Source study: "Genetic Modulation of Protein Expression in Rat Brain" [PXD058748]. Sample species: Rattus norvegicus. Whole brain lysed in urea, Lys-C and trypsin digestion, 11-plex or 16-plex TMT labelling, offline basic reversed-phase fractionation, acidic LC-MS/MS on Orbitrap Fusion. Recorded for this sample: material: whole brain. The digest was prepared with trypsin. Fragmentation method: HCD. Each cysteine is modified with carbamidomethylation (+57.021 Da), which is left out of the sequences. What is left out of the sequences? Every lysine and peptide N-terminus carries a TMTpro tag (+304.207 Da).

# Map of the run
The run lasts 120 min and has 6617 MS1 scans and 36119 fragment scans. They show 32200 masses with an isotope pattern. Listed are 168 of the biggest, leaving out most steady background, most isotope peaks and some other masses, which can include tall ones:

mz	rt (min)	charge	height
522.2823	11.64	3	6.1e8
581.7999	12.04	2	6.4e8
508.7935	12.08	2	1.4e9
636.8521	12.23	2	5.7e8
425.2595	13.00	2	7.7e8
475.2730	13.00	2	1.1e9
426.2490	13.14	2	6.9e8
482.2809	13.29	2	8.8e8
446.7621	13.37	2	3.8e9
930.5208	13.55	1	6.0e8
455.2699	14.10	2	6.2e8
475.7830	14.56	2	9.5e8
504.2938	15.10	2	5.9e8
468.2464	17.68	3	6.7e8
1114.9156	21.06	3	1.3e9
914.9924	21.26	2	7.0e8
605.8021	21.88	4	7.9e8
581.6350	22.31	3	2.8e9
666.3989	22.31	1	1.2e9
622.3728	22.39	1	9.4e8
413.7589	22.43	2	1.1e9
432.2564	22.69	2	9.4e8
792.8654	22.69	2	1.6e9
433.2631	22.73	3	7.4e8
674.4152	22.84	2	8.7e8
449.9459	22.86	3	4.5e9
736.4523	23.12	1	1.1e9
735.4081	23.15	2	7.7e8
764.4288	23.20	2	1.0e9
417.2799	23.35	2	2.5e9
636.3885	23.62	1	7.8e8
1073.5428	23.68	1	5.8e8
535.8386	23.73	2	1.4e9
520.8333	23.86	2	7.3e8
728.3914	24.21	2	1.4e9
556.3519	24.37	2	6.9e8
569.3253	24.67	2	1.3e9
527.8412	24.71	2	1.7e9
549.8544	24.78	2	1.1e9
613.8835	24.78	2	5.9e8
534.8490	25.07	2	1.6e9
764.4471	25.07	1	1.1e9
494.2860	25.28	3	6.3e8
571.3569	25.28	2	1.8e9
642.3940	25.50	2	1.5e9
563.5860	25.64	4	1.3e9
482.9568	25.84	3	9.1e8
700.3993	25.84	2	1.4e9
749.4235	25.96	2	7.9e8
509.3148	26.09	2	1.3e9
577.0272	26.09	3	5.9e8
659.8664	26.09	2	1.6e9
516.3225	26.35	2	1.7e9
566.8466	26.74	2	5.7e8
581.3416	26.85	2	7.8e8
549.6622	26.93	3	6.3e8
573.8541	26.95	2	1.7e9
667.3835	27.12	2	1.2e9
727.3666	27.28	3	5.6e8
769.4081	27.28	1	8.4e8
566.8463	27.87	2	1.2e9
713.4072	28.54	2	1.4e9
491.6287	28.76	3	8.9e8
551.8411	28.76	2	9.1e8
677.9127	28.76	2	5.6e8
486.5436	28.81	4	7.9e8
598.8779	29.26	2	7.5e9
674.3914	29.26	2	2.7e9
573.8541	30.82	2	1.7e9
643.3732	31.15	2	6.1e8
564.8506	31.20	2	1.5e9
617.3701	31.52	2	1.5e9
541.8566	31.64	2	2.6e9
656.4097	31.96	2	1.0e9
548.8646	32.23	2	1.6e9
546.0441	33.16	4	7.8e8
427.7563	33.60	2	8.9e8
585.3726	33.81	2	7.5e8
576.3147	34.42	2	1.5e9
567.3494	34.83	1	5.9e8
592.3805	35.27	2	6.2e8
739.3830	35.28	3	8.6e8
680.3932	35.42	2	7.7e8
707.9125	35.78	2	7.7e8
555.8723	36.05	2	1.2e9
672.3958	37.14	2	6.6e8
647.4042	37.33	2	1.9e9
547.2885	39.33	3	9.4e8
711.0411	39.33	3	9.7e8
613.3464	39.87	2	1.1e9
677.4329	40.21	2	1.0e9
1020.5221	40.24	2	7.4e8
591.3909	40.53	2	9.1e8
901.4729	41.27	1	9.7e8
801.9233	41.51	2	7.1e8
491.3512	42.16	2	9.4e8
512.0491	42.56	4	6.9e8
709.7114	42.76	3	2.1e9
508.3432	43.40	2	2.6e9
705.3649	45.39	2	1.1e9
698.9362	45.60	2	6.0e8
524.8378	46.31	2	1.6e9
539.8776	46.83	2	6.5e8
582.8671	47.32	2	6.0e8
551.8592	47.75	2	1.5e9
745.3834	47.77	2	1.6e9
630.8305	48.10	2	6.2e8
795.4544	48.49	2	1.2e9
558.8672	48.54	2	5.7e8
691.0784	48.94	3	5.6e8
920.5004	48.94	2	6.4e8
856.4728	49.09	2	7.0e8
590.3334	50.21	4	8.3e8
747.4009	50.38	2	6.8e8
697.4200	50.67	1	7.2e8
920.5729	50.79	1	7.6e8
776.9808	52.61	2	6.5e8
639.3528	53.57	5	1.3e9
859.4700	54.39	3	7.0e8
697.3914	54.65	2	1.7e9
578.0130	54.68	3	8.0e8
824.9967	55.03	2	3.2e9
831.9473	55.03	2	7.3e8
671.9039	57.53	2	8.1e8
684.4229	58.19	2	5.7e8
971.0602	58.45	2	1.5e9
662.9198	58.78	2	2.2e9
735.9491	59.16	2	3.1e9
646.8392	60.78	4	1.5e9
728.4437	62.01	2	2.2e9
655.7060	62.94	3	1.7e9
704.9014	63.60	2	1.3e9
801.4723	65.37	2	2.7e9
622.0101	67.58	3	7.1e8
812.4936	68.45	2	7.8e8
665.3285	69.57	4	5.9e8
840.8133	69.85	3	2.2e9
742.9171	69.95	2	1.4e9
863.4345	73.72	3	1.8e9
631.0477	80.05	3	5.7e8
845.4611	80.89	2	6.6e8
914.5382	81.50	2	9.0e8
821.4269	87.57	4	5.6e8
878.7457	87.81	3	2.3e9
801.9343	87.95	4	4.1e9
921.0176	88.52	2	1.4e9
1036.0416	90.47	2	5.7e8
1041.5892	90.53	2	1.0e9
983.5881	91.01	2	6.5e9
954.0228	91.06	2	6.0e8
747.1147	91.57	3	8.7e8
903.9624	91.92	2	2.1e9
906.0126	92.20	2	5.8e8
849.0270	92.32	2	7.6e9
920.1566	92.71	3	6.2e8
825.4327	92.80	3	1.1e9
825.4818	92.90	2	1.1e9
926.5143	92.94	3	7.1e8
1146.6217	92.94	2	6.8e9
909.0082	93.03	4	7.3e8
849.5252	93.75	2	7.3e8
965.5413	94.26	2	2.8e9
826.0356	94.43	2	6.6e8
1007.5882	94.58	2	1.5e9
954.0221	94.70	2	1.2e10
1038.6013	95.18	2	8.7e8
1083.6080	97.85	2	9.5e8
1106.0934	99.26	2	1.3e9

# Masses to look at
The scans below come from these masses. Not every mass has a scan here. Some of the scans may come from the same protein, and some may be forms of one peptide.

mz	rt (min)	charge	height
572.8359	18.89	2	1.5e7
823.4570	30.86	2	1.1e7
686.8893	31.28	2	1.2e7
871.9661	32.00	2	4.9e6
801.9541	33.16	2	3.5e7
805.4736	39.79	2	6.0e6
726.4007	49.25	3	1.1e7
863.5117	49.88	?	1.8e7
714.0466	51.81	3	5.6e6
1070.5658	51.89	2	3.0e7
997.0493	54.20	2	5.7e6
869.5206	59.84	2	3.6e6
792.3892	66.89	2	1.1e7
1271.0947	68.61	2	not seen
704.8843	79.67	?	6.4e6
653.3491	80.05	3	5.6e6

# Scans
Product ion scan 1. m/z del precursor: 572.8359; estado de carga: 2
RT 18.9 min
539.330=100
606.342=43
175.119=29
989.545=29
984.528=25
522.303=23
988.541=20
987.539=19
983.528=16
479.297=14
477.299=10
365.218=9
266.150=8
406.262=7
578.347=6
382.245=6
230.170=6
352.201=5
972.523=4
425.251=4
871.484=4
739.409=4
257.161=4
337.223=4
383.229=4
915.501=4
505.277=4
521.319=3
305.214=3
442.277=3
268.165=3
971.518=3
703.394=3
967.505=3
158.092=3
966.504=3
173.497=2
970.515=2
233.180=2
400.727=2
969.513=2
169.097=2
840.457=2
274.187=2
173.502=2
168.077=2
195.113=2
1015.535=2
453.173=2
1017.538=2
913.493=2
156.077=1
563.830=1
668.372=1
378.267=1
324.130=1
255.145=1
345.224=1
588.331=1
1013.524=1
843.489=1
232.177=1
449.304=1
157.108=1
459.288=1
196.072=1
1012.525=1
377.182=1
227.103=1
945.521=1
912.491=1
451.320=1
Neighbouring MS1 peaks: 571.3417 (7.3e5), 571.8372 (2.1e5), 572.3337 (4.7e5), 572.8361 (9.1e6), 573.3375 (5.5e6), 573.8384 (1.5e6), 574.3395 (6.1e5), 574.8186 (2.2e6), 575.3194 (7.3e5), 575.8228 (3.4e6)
Peak annotations:
175.119,y1
274.187,y2
345.224,y3
442.277,y4
539.330,y5
668.372,y6
739.409,y7
406.262,b1
477.299,b2
606.342,b3
703.394,b4
871.484,b6
157.108,y1-H2O
158.092,y1-NH3
257.161,y2-NH3
425.251,y4-NH3
522.303,y5-NH3
459.288,b2-H2O
588.331,b3-H2O
378.267,a1
449.304,a2
578.347,a3
843.489,a6
563.830,prec-H2O++
169.097,int(PA)
195.113,int(PP)
227.103,int(EP)
266.150,int(PPA)
268.165,int(PAV)
365.218,int(PPAV)
305.214,tag ion
Proposed sequence: TAEPPAVR [0.99]
Protein: Damage-control phosphatase ARMT1 (Armt1, Q6AYT5)

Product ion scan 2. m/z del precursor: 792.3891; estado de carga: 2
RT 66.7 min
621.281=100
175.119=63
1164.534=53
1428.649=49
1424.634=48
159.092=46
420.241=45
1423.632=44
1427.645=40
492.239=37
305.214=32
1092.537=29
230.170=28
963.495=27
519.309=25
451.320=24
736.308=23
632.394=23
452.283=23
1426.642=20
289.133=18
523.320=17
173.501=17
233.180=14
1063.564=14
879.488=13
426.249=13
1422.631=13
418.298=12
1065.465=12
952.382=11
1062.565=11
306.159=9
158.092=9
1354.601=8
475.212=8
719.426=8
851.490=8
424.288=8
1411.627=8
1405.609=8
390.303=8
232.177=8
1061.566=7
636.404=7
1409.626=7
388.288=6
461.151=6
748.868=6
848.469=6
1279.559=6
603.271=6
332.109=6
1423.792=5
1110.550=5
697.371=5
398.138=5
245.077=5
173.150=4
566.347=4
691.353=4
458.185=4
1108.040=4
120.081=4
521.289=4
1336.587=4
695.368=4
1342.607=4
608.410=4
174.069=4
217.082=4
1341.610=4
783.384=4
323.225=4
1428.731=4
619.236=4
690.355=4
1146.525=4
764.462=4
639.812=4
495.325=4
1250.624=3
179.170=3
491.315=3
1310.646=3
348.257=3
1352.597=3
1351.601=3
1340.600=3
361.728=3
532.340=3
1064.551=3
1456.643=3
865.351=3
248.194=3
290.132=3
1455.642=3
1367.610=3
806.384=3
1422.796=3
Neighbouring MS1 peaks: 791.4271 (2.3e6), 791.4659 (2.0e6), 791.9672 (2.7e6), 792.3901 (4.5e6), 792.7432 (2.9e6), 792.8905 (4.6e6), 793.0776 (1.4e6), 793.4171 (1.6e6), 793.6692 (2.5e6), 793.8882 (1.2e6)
Peak annotations:
175.119,y1
306.159,y2
492.239,y3
621.281,y4
736.308,y5
865.351,y6
952.382,y7
1065.465,y8
1164.534,y9
420.241,b1
519.309,b2
632.394,b3
719.426,b4
848.469,b5
963.495,b6
1092.537,b7
158.092,y1-NH3
289.133,y2-NH3
475.212,y3-NH3
603.271,y4-H2O
1146.525,y9-H2O
491.315,a2
783.384,prec-H2O++
217.082,int(SE)
245.077,int(ED)
332.109,int(SED)
461.151,int(SEDE)
159.092,imm(W)
305.214,tag ion
Proposed sequence: DVLSEDEWMR [0.99]
Protein: Secretogranin-2 (Scg2, P10362)

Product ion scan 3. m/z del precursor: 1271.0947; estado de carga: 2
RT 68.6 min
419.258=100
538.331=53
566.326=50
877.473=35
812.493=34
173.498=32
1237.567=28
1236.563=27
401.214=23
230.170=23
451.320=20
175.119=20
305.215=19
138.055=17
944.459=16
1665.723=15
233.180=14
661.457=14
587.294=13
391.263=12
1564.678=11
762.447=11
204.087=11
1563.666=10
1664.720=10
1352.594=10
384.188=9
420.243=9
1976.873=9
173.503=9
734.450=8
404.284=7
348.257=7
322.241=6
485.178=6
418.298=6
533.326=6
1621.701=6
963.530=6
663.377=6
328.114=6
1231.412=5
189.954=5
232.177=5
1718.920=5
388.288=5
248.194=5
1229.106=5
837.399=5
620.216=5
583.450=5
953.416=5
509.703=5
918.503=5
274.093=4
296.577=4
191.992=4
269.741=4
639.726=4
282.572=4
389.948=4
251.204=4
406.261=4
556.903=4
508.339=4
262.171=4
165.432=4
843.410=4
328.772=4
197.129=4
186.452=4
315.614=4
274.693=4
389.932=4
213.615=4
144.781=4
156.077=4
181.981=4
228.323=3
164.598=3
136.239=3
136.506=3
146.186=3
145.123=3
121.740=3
Peak annotations:
175.119,y1
401.214,y3
587.294,y4
843.410,y6
944.459,y7
1236.563,y9
1563.666,y12
1664.720,y13
419.258,b1
566.326,b2
663.377,b3
762.447,b4
877.473,b5
384.188,y3-NH3
391.263,a1
538.331,a2
734.450,a4
197.129,int(PV)
328.114,int(PDD)
620.216,int(PDDYE)
305.215,tag ion
1237.567,y9 iso1
1564.678,y12 iso1
1665.723,y13 iso1
Proposed sequence: NFPVDTPDDYETQQWPER [0.99]
Protein: Secretogranin-2 (Scg2, P10362)

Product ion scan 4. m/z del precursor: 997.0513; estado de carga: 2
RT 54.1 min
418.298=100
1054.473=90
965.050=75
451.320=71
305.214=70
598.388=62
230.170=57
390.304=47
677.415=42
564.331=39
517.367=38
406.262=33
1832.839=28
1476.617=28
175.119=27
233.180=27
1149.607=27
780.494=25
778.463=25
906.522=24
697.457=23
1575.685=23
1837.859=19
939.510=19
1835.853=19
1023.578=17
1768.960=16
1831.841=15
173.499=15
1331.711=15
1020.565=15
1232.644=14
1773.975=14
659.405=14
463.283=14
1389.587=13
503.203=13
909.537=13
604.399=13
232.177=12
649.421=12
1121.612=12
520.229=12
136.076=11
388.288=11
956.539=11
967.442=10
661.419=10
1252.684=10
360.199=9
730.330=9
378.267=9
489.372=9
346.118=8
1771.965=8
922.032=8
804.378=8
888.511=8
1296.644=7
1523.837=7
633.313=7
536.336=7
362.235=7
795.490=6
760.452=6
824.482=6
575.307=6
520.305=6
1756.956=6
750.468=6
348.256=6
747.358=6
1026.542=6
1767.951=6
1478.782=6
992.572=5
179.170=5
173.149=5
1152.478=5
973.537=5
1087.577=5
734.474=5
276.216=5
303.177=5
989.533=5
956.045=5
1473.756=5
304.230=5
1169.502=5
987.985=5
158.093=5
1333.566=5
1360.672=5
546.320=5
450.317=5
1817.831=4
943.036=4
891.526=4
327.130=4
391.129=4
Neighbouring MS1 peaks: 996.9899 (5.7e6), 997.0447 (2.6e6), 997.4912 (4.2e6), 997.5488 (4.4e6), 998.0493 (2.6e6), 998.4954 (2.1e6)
Peak annotations:
451.320,y1
598.388,y2
697.457,y3
973.537,y5
1087.577,y6
406.262,b1
463.283,b2
564.331,b3
677.415,b4
778.463,b5
906.522,b6
1020.565,b7
1149.607,b8
1296.644,b9
780.494,y4-CH4SO
909.537,y5-CH4SO
1023.578,y6-CH4SO
1252.684,y8-CH4SO
1523.837,y11-CH4SO
546.320,b3-H2O
659.405,b4-H2O
760.452,b5-H2O
888.511,b6-H2O
1232.644,b9-CH4SO
1331.711,b10-CH4SO
1478.782,b11-CH4SO
378.267,a1
536.336,a3
649.421,a4
750.468,a5
992.572,a7
1121.612,a8
965.050,prec-CH4SO++
391.129,int(NEM[Oxidation])
305.214,tag ion
Proposed sequence: TGTLTQNEM[Oxidation]VFK [0.99]
Protein: Phospholipid-transporting ATPase (Atp9a, A0A8I6GI47)
Another precursor seems to contribute: LVSGYDSYGNICGQR, 2+, precursor 996.99. Ions: y1 175.119, y2 303.177, y3 360.199, b2 517.367, y4 520.229, b3 604.399, y5 633.313, b4 661.419, y6 747.358, y7 804.378, b5 824.482, b6 939.510, y8 967.442, b7 1026.542, y9 1054.473, y10 1169.502, b10 1360.672, y12 1389.587, b11 1473.756, y13 1476.617, y14 1575.685

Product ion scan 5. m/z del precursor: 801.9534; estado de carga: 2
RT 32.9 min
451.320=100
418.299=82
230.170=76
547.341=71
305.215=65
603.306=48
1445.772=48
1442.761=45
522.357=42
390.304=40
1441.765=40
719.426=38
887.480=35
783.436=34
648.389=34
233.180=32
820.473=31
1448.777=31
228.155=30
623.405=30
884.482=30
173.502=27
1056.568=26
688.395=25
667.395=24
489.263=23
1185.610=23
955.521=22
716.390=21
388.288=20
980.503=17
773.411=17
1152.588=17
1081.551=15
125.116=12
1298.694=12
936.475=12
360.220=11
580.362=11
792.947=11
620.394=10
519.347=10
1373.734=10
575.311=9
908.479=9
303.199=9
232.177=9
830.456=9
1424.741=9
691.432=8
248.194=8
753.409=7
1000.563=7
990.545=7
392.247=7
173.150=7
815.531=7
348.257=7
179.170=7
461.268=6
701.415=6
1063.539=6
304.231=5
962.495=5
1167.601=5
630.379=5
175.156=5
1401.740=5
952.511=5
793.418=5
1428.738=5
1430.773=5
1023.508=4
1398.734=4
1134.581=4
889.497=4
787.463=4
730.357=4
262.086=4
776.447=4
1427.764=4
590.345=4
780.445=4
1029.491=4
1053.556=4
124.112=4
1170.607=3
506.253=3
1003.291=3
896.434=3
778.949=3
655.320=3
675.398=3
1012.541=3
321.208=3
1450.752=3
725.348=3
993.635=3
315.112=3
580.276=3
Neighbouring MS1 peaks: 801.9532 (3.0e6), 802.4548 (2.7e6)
Peak annotations:
451.320,y1
522.357,y2
623.405,y3
783.436,y4
884.482,y5
955.521,y6
1056.568,y7
1185.610,y8
418.299,b1
547.341,b2
648.389,b3
719.426,b4
820.473,b5
980.503,b6
1081.551,b7
1152.588,b8
1167.601,y8-H2O
630.379,b3-H2O
701.415,b4-H2O
962.495,b6-H2O
1063.539,b7-H2O
1134.581,b8-H2O
390.304,a1
519.347,a2
620.394,a3
691.432,a4
952.511,a6
1053.556,a7
792.947,prec-H2O++
262.086,int(TC)
305.215,tag ion
Proposed sequence: LETATCTAK [0.99]
Protein: Phospholipid-transporting ATPase (Atp9a, A0A8I6GI47)

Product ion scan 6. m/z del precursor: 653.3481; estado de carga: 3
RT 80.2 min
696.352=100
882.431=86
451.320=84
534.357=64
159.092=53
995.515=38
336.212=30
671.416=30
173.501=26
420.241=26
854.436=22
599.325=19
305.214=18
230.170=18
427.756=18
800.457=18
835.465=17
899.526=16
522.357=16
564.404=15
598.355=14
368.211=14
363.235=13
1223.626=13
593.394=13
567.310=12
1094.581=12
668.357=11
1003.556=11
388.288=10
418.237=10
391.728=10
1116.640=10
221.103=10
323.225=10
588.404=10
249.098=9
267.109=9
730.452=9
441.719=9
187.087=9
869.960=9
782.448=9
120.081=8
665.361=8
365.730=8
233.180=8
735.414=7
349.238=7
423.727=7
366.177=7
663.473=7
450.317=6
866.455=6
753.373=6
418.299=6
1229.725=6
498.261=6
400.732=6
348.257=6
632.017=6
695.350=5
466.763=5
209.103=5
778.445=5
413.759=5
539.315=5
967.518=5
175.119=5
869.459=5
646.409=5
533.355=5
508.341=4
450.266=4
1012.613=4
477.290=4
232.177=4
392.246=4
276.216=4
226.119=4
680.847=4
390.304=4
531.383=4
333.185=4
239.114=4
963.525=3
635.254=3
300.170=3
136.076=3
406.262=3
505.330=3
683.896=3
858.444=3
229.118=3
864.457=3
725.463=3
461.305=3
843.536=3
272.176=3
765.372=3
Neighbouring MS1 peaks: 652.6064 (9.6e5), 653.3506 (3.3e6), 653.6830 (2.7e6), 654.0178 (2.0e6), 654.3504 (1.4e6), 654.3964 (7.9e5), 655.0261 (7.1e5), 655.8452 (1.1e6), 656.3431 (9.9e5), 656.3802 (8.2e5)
Peak annotations:
451.320,y1
598.355,y2
735.414,y3
368.211,y3++
864.457,y4
963.525,y5
420.241,b1
567.310,b2
696.352,b3
882.431,b4
995.515,b5
1094.581,b6
1223.626,b7
680.847,b8++
534.357,y2-CH4SO
671.416,y3-CH4SO
336.212,y3-CH4SO++
800.457,y4-CH4SO
423.727,y4-H2O++
899.526,y5-CH4SO
1012.613,y6-CH4SO
392.246,a1
539.315,a2
668.357,a3
854.436,a4
967.518,a5
632.017,prec-CH4SO+++
229.118,int(VE)
239.114,int(EH-CO)
249.098,int(EH-H2O)
267.109,int(EH)
272.176,int(WI-CO)
300.170,int(WI)
366.177,int(VEH)
120.081,imm(F)
159.092,imm(W)
305.214,tag ion
Proposed sequence: DFEWIVEHM[Oxidation]K [0.99]
Protein: Damage-control phosphatase ARMT1 (Armt1, Q6AYT5)
Another precursor seems to contribute: SLCLGPALIHAAK, 3+, precursor 653.73. Ions: b2 505.330, y2 522.357, y3 593.394, b3 665.361, y4 730.452, b4 778.445, b5 835.465, y5 843.536, b7 1003.556, b8 1116.640, b9 1229.725

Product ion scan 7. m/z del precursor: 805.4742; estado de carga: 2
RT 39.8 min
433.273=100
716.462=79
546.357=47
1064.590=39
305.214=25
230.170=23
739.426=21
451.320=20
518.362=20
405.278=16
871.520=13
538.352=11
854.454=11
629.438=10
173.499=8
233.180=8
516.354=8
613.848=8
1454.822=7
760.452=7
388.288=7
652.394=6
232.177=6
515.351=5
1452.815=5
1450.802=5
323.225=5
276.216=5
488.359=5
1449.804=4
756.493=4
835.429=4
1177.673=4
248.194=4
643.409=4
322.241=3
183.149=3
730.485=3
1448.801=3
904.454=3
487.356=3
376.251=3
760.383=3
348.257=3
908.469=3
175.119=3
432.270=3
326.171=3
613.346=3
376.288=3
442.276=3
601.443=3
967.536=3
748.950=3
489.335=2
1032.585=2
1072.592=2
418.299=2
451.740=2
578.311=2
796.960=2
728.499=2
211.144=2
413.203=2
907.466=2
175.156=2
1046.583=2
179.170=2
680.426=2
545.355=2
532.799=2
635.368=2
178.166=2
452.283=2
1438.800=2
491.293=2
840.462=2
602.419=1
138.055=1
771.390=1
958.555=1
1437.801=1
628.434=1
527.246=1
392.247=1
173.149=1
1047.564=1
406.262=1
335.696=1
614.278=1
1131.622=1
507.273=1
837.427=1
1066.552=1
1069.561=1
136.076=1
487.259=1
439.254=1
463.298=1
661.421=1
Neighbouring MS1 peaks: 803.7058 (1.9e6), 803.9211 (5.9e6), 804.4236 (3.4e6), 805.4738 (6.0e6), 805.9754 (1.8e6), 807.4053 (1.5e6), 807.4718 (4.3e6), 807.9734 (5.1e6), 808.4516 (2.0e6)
Peak annotations:
451.320,y1
538.352,y2
652.394,y3
739.426,y4
854.454,y5
967.536,y6
1064.590,y7
532.799,y7++
1177.673,y8
433.273,b1
546.357,b2
643.409,b3
756.493,b4
871.520,b5
958.555,b6
1072.592,b7
635.368,y3-NH3
837.427,y5-NH3
1046.583,y7-H2O
1047.564,y7-NH3
405.278,a1
518.362,a2
728.499,a4
796.960,prec-NH3++
183.149,int(IP-CO)
211.144,int(IP)
326.171,int(PID)
413.203,int(PIDS)
439.254,int(IPID)
527.246,int(PIDSN)
614.278,int(PIDSNS)
305.214,tag ion
Proposed sequence: QIPIDSNSK [0.99]
Protein: Erbin (Erbin, A0A8I6AE43)

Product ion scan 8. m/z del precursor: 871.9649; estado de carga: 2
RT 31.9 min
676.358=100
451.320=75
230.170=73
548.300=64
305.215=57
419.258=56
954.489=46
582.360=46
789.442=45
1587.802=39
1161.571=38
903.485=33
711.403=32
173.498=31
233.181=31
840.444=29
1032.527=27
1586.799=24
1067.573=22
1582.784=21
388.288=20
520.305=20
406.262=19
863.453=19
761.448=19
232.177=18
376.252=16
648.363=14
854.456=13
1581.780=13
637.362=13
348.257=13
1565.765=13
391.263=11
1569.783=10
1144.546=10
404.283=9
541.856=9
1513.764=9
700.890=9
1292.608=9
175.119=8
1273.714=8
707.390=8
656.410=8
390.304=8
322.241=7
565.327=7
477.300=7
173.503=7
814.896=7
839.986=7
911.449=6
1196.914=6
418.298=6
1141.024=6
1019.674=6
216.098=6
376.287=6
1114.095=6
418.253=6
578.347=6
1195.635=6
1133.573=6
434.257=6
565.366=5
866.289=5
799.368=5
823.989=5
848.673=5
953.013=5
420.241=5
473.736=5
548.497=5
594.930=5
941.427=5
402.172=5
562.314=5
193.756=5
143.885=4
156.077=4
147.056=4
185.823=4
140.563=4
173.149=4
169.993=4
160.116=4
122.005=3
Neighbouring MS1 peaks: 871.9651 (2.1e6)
Peak annotations:
451.320,y1
582.360,y2
711.403,y3
840.444,y4
954.489,y5
1067.573,y6
1195.635,y7
419.258,b1
548.300,b2
676.358,b3
789.442,b4
903.485,b5
1032.527,b6
1161.571,b7
1292.608,b8
1144.546,b7-NH3
391.263,a1
520.305,a2
648.363,a3
761.448,a4
1133.573,a7
863.453,prec-NH3++
305.215,tag ion
Proposed sequence: NEQINEEMK [0.99]
Protein: Secretogranin-2 (Scg2, P10362)

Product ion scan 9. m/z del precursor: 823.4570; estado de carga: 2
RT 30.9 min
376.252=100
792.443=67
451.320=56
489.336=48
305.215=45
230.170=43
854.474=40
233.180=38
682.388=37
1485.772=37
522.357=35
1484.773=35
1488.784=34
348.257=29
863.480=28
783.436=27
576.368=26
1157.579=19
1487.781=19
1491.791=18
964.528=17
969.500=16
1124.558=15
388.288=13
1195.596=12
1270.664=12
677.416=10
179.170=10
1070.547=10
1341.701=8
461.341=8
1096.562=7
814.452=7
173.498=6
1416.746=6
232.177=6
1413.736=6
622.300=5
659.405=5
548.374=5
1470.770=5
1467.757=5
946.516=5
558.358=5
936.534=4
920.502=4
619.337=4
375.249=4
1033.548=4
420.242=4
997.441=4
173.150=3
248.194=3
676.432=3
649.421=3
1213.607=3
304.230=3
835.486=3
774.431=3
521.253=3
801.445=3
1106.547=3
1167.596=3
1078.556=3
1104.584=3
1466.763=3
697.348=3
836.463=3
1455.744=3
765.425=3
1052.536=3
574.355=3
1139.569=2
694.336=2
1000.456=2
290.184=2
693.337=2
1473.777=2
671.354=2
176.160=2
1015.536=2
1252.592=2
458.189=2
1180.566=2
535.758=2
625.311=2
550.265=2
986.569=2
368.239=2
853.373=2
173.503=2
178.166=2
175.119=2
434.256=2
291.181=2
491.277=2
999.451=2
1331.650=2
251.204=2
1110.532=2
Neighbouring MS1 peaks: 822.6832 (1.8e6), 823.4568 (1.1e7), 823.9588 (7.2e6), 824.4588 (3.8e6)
Peak annotations:
451.320,y1
522.357,y2
682.388,y3
783.436,y4
854.474,y5
969.500,y6
1070.547,y7
1157.579,y8
1270.664,y9
376.252,b1
489.336,b2
576.368,b3
677.416,b4
792.443,b5
863.480,b6
964.528,b7
1124.558,b8
1195.596,b9
765.425,y4-H2O
836.463,y5-H2O
1052.536,y7-H2O
1139.569,y8-H2O
558.358,b3-H2O
659.405,b4-H2O
774.431,b5-H2O
946.516,b7-H2O
1106.547,b8-H2O
348.257,a1
461.341,a2
548.374,a3
649.421,a4
835.486,a6
936.534,a7
1096.562,a8
1167.596,a9
814.452,prec-H2O++
305.215,tag ion
Proposed sequence: ALSTDATCAK [0.99]
Protein: receptor protein-tyrosine kinase (Epha4, D3ZZK3)

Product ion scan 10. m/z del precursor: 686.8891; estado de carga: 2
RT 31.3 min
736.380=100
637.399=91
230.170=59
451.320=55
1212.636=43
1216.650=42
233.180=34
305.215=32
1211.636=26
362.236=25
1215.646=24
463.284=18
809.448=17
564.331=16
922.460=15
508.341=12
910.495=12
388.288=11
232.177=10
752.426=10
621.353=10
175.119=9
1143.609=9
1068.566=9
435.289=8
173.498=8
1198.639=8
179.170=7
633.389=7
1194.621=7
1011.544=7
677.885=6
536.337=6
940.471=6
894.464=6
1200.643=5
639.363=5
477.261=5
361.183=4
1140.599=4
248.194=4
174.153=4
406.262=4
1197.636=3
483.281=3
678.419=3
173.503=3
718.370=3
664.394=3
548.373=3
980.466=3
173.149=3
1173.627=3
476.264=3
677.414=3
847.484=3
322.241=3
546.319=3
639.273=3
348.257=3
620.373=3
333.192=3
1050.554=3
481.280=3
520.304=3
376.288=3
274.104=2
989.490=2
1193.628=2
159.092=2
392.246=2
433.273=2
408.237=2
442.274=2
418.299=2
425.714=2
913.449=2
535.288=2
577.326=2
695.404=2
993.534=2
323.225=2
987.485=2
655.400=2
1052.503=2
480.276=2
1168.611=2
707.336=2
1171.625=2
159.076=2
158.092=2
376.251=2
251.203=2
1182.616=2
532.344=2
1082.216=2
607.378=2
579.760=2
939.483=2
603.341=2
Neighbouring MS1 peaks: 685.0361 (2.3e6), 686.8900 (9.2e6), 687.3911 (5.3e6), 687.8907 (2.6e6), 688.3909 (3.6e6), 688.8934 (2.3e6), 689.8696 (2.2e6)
Peak annotations:
451.320,y1
637.399,y2
752.426,y3
809.448,y4
910.495,y5
1011.544,y6
362.236,b1
463.284,b2
564.331,b3
621.353,b4
736.380,b5
922.460,b6
620.373,y2-NH3
993.534,y6-H2O
546.319,b3-H2O
603.341,b4-H2O
718.370,b5-H2O
435.289,a2
536.337,a3
894.464,a6
677.885,prec-H2O++
159.076,int(TG)
274.104,int(TGD)
159.092,imm(W)
305.215,tag ion
Proposed sequence: GTTGDWK [0.99]
Protein: Sulfotransferase 1A1 (Sult1a1, P17988) (or a close relative)

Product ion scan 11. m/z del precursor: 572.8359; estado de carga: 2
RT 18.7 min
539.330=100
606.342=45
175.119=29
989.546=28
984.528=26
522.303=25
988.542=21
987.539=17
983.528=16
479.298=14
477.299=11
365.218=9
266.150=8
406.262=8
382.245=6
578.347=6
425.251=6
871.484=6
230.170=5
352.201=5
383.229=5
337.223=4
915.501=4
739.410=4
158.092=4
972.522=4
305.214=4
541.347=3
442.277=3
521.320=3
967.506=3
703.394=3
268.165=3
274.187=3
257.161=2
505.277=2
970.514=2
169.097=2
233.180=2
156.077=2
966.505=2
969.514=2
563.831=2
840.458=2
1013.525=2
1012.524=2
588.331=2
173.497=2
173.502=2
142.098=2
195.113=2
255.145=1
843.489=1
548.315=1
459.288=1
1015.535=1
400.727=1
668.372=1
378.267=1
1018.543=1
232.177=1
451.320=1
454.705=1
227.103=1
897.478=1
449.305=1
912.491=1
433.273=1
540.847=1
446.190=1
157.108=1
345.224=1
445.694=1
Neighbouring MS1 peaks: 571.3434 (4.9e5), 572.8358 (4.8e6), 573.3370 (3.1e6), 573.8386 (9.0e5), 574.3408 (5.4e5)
The same precursor as scan 1 and at about the same time. Recurring here: scan 1's b6, y1, y2, y3, y4, y5, y6 and y7.
Peak annotations:
175.119,y1
274.187,y2
345.224,y3
442.277,y4
539.330,y5
668.372,y6
739.410,y7
406.262,b1
477.299,b2
606.342,b3
703.394,b4
871.484,b6
157.108,y1-H2O
158.092,y1-NH3
257.161,y2-NH3
425.251,y4-NH3
522.303,y5-NH3
459.288,b2-H2O
588.331,b3-H2O
378.267,a1
449.305,a2
578.347,a3
843.489,a6
563.831,prec-H2O++
169.097,int(PA)
195.113,int(PP)
227.103,int(EP)
266.150,int(PPA)
268.165,int(PAV)
365.218,int(PPAV)
305.214,tag ion
Proposed sequence: TAEPPAVR [0.99]
Protein: Damage-control phosphatase ARMT1 (Armt1, Q6AYT5)

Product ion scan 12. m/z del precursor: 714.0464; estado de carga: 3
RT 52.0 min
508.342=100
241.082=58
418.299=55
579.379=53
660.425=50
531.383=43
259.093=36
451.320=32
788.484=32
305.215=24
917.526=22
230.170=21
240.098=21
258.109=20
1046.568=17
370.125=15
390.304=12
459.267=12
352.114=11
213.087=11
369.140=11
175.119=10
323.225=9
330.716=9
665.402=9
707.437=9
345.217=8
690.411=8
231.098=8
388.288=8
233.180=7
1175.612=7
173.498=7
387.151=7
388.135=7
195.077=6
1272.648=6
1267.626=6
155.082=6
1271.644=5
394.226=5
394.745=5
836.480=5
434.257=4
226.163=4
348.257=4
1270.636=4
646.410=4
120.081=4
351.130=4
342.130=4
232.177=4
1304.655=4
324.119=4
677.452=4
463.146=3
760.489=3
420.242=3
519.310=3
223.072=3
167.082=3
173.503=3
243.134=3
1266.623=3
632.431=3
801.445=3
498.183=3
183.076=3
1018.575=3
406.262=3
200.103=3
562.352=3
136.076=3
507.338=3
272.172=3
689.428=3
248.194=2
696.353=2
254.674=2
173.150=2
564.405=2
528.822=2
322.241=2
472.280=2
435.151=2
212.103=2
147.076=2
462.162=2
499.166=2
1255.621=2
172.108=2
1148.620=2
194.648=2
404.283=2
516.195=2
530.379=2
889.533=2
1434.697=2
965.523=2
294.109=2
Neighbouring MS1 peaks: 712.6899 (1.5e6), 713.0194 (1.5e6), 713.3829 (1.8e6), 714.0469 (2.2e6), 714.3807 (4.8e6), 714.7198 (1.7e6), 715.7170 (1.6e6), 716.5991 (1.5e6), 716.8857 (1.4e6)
Peak annotations:
451.320,y1
226.163,y1++
508.342,y2
254.674,y2++
579.379,y3
707.437,y4
836.480,y5
965.523,y6
418.299,b1
531.383,b2
660.425,b3
788.484,b4
917.526,b5
1046.568,b6
1175.612,b7
1304.655,b8
562.352,y3-NH3
689.428,y4-H2O
690.411,y4-NH3
390.304,a1
632.431,a3
760.489,a4
889.533,a5
1018.575,a6
172.108,int(QA-CO)
200.103,int(QA)
231.098,int(EE-CO)
240.098,int(EQ-H2O)
241.082,int(EE-H2O)
243.134,int(LE)
258.109,int(EQ)
259.093,int(EE)
369.140,int(EQE-H2O)
370.125,int(EEE-H2O)
387.151,int(EQE)
388.135,int(EEE)
516.195,int(EQEE)
305.215,tag ion
Proposed sequence: ILEQEEEEEQAGK [0.99]
Protein: Arsenite-resistance protein 2 (Srrt, A0A8I6AM26)

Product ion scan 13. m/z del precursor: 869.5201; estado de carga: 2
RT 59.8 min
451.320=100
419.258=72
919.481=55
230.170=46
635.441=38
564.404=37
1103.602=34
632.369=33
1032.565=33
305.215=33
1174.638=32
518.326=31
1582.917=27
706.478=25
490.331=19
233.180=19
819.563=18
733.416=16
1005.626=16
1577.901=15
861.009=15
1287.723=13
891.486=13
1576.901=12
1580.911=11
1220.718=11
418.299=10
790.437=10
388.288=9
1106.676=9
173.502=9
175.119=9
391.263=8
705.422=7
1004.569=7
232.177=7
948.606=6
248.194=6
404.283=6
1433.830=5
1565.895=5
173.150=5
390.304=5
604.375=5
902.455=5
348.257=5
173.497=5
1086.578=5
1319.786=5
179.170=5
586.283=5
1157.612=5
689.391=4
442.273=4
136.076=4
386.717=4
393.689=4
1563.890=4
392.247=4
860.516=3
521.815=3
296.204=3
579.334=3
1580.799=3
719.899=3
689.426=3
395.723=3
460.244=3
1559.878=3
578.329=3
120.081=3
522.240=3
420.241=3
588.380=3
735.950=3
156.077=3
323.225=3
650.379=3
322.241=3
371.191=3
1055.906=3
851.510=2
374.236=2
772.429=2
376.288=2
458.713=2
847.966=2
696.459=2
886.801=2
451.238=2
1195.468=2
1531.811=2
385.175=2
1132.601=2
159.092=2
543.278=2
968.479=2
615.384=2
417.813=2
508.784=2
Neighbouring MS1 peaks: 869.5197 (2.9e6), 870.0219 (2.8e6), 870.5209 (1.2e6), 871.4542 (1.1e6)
Peak annotations:
451.320,y1
564.404,y2
635.441,y3
706.478,y4
819.563,y5
948.606,y6
1005.626,y7
1106.676,y8
1220.718,y9
1319.786,y10
419.258,b1
518.326,b2
632.369,b3
733.416,b4
790.437,b5
919.481,b6
1032.565,b7
1103.602,b8
1174.638,b9
1287.723,b10
772.429,b5-H2O
902.455,b6-NH3
1086.578,b8-NH3
1157.612,b9-NH3
391.263,a1
490.331,a2
604.375,a3
705.422,a4
891.486,a6
1004.569,a7
860.516,prec-H2O++
861.009,prec-NH3++
371.191,int(GELA)
305.215,tag ion
Proposed sequence: NVNTGELAAIK [0.99]
Protein: Mitogen-activated protein kinase kinase kinase kinase 3 (Map4k3, Q924I2)

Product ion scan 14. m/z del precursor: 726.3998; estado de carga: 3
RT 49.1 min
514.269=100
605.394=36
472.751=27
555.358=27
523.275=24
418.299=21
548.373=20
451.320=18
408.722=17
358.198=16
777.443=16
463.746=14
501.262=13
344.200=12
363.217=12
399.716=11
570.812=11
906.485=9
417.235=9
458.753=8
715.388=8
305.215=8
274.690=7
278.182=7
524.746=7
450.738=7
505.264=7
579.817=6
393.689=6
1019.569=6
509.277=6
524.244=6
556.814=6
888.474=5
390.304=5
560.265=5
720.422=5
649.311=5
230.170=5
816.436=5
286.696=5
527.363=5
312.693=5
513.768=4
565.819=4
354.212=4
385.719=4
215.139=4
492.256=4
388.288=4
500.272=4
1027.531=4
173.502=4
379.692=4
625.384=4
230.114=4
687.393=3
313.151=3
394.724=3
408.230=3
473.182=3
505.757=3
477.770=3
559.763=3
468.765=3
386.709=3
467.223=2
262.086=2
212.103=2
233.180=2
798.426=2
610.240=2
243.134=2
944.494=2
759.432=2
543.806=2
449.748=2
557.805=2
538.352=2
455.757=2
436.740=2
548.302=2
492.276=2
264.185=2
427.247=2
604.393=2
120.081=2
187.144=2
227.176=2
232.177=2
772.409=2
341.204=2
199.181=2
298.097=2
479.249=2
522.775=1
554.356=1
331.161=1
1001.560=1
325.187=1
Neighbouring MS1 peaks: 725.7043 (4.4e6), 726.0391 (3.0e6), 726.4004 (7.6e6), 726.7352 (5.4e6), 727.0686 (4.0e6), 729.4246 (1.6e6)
Peak annotations:
451.320,y1
548.373,y2
274.690,y2++
605.394,y3
720.422,y4
777.443,y5
906.485,y6
1019.569,y7
418.299,b1
555.358,b2
278.182,b2++
715.388,b3
358.198,b3++
816.436,b4
408.722,b4++
944.494,b5
472.751,b5++
523.275,b6++
579.817,b7++
759.432,y5-H2O
888.474,y6-H2O
1001.560,y7-H2O
798.426,b4-H2O
399.716,b4-H2O++
463.746,b5-H2O++
1027.531,b6-H2O
514.269,b6-H2O++
570.812,b7-H2O++
390.304,a1
527.363,a2
687.393,a3
187.144,int(TL-CO)
199.181,int(LL-CO)
212.103,int(TQ-H2O)
215.139,int(TL)
227.176,int(LL)
230.114,int(TQ)
243.134,int(LE)
262.086,int(CT)
298.097,int(HC)
313.151,int(TQT-H2O)
331.161,int(TQT)
305.215,tag ion
Proposed sequence: IHCTQTLLEGDGPK [0.99]
Protein: Cellular retinoic acid-binding protein 1 (Crabp1, P62966)

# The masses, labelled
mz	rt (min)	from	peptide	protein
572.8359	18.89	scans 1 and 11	TAEPPAVR	Armt1
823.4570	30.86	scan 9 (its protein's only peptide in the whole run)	ALSTDATCAK	Epha4 (rests on one peptide)
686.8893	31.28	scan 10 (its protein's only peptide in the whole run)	GTTGDWK	Sult1a1 (or a close relative) (rests on one peptide)
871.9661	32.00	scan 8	NEQINEEMK	Scg2
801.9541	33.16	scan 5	LETATCTAK	Atp9a
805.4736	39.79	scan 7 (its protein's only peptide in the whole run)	QIPIDSNSK	Erbin (rests on one peptide)
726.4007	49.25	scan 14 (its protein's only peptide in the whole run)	IHCTQTLLEGDGPK	Crabp1 (rests on one peptide)
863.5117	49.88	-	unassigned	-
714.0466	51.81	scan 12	ILEQEEEEEQAGK	Srrt
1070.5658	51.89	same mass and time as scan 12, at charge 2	ILEQEEEEEQAGK	Srrt
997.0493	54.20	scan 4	TGTLTQNEM[Oxidation]VFK	Atp9a
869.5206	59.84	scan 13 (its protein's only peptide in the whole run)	NVNTGELAAIK	Map4k3 (rests on one peptide)
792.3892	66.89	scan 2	DVLSEDEWMR	Scg2
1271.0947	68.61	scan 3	NFPVDTPDDYETQQWPER	Scg2
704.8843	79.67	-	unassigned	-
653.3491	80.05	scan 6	DFEWIVEHM[Oxidation]K	Armt1

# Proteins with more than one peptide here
- Scans 1, 6 and 11: 2 peptides of Damage-control phosphatase ARMT1 (Armt1, Q6AYT5). These scans cover residues 238-245 and 294-303 of its 439 residues.
- Scans 2, 3 and 8: 3 peptides of Secretogranin-2 (Scg2, P10362). These scans cover residues 105-114, 144-161 and 277-285 of its 619 residues.
- Scans 4 and 5: 2 peptides of Phospholipid-transporting ATPase (Atp9a, A0A8I6GI47). These scans cover residues 451-462 and 739-747 of its 1105 residues.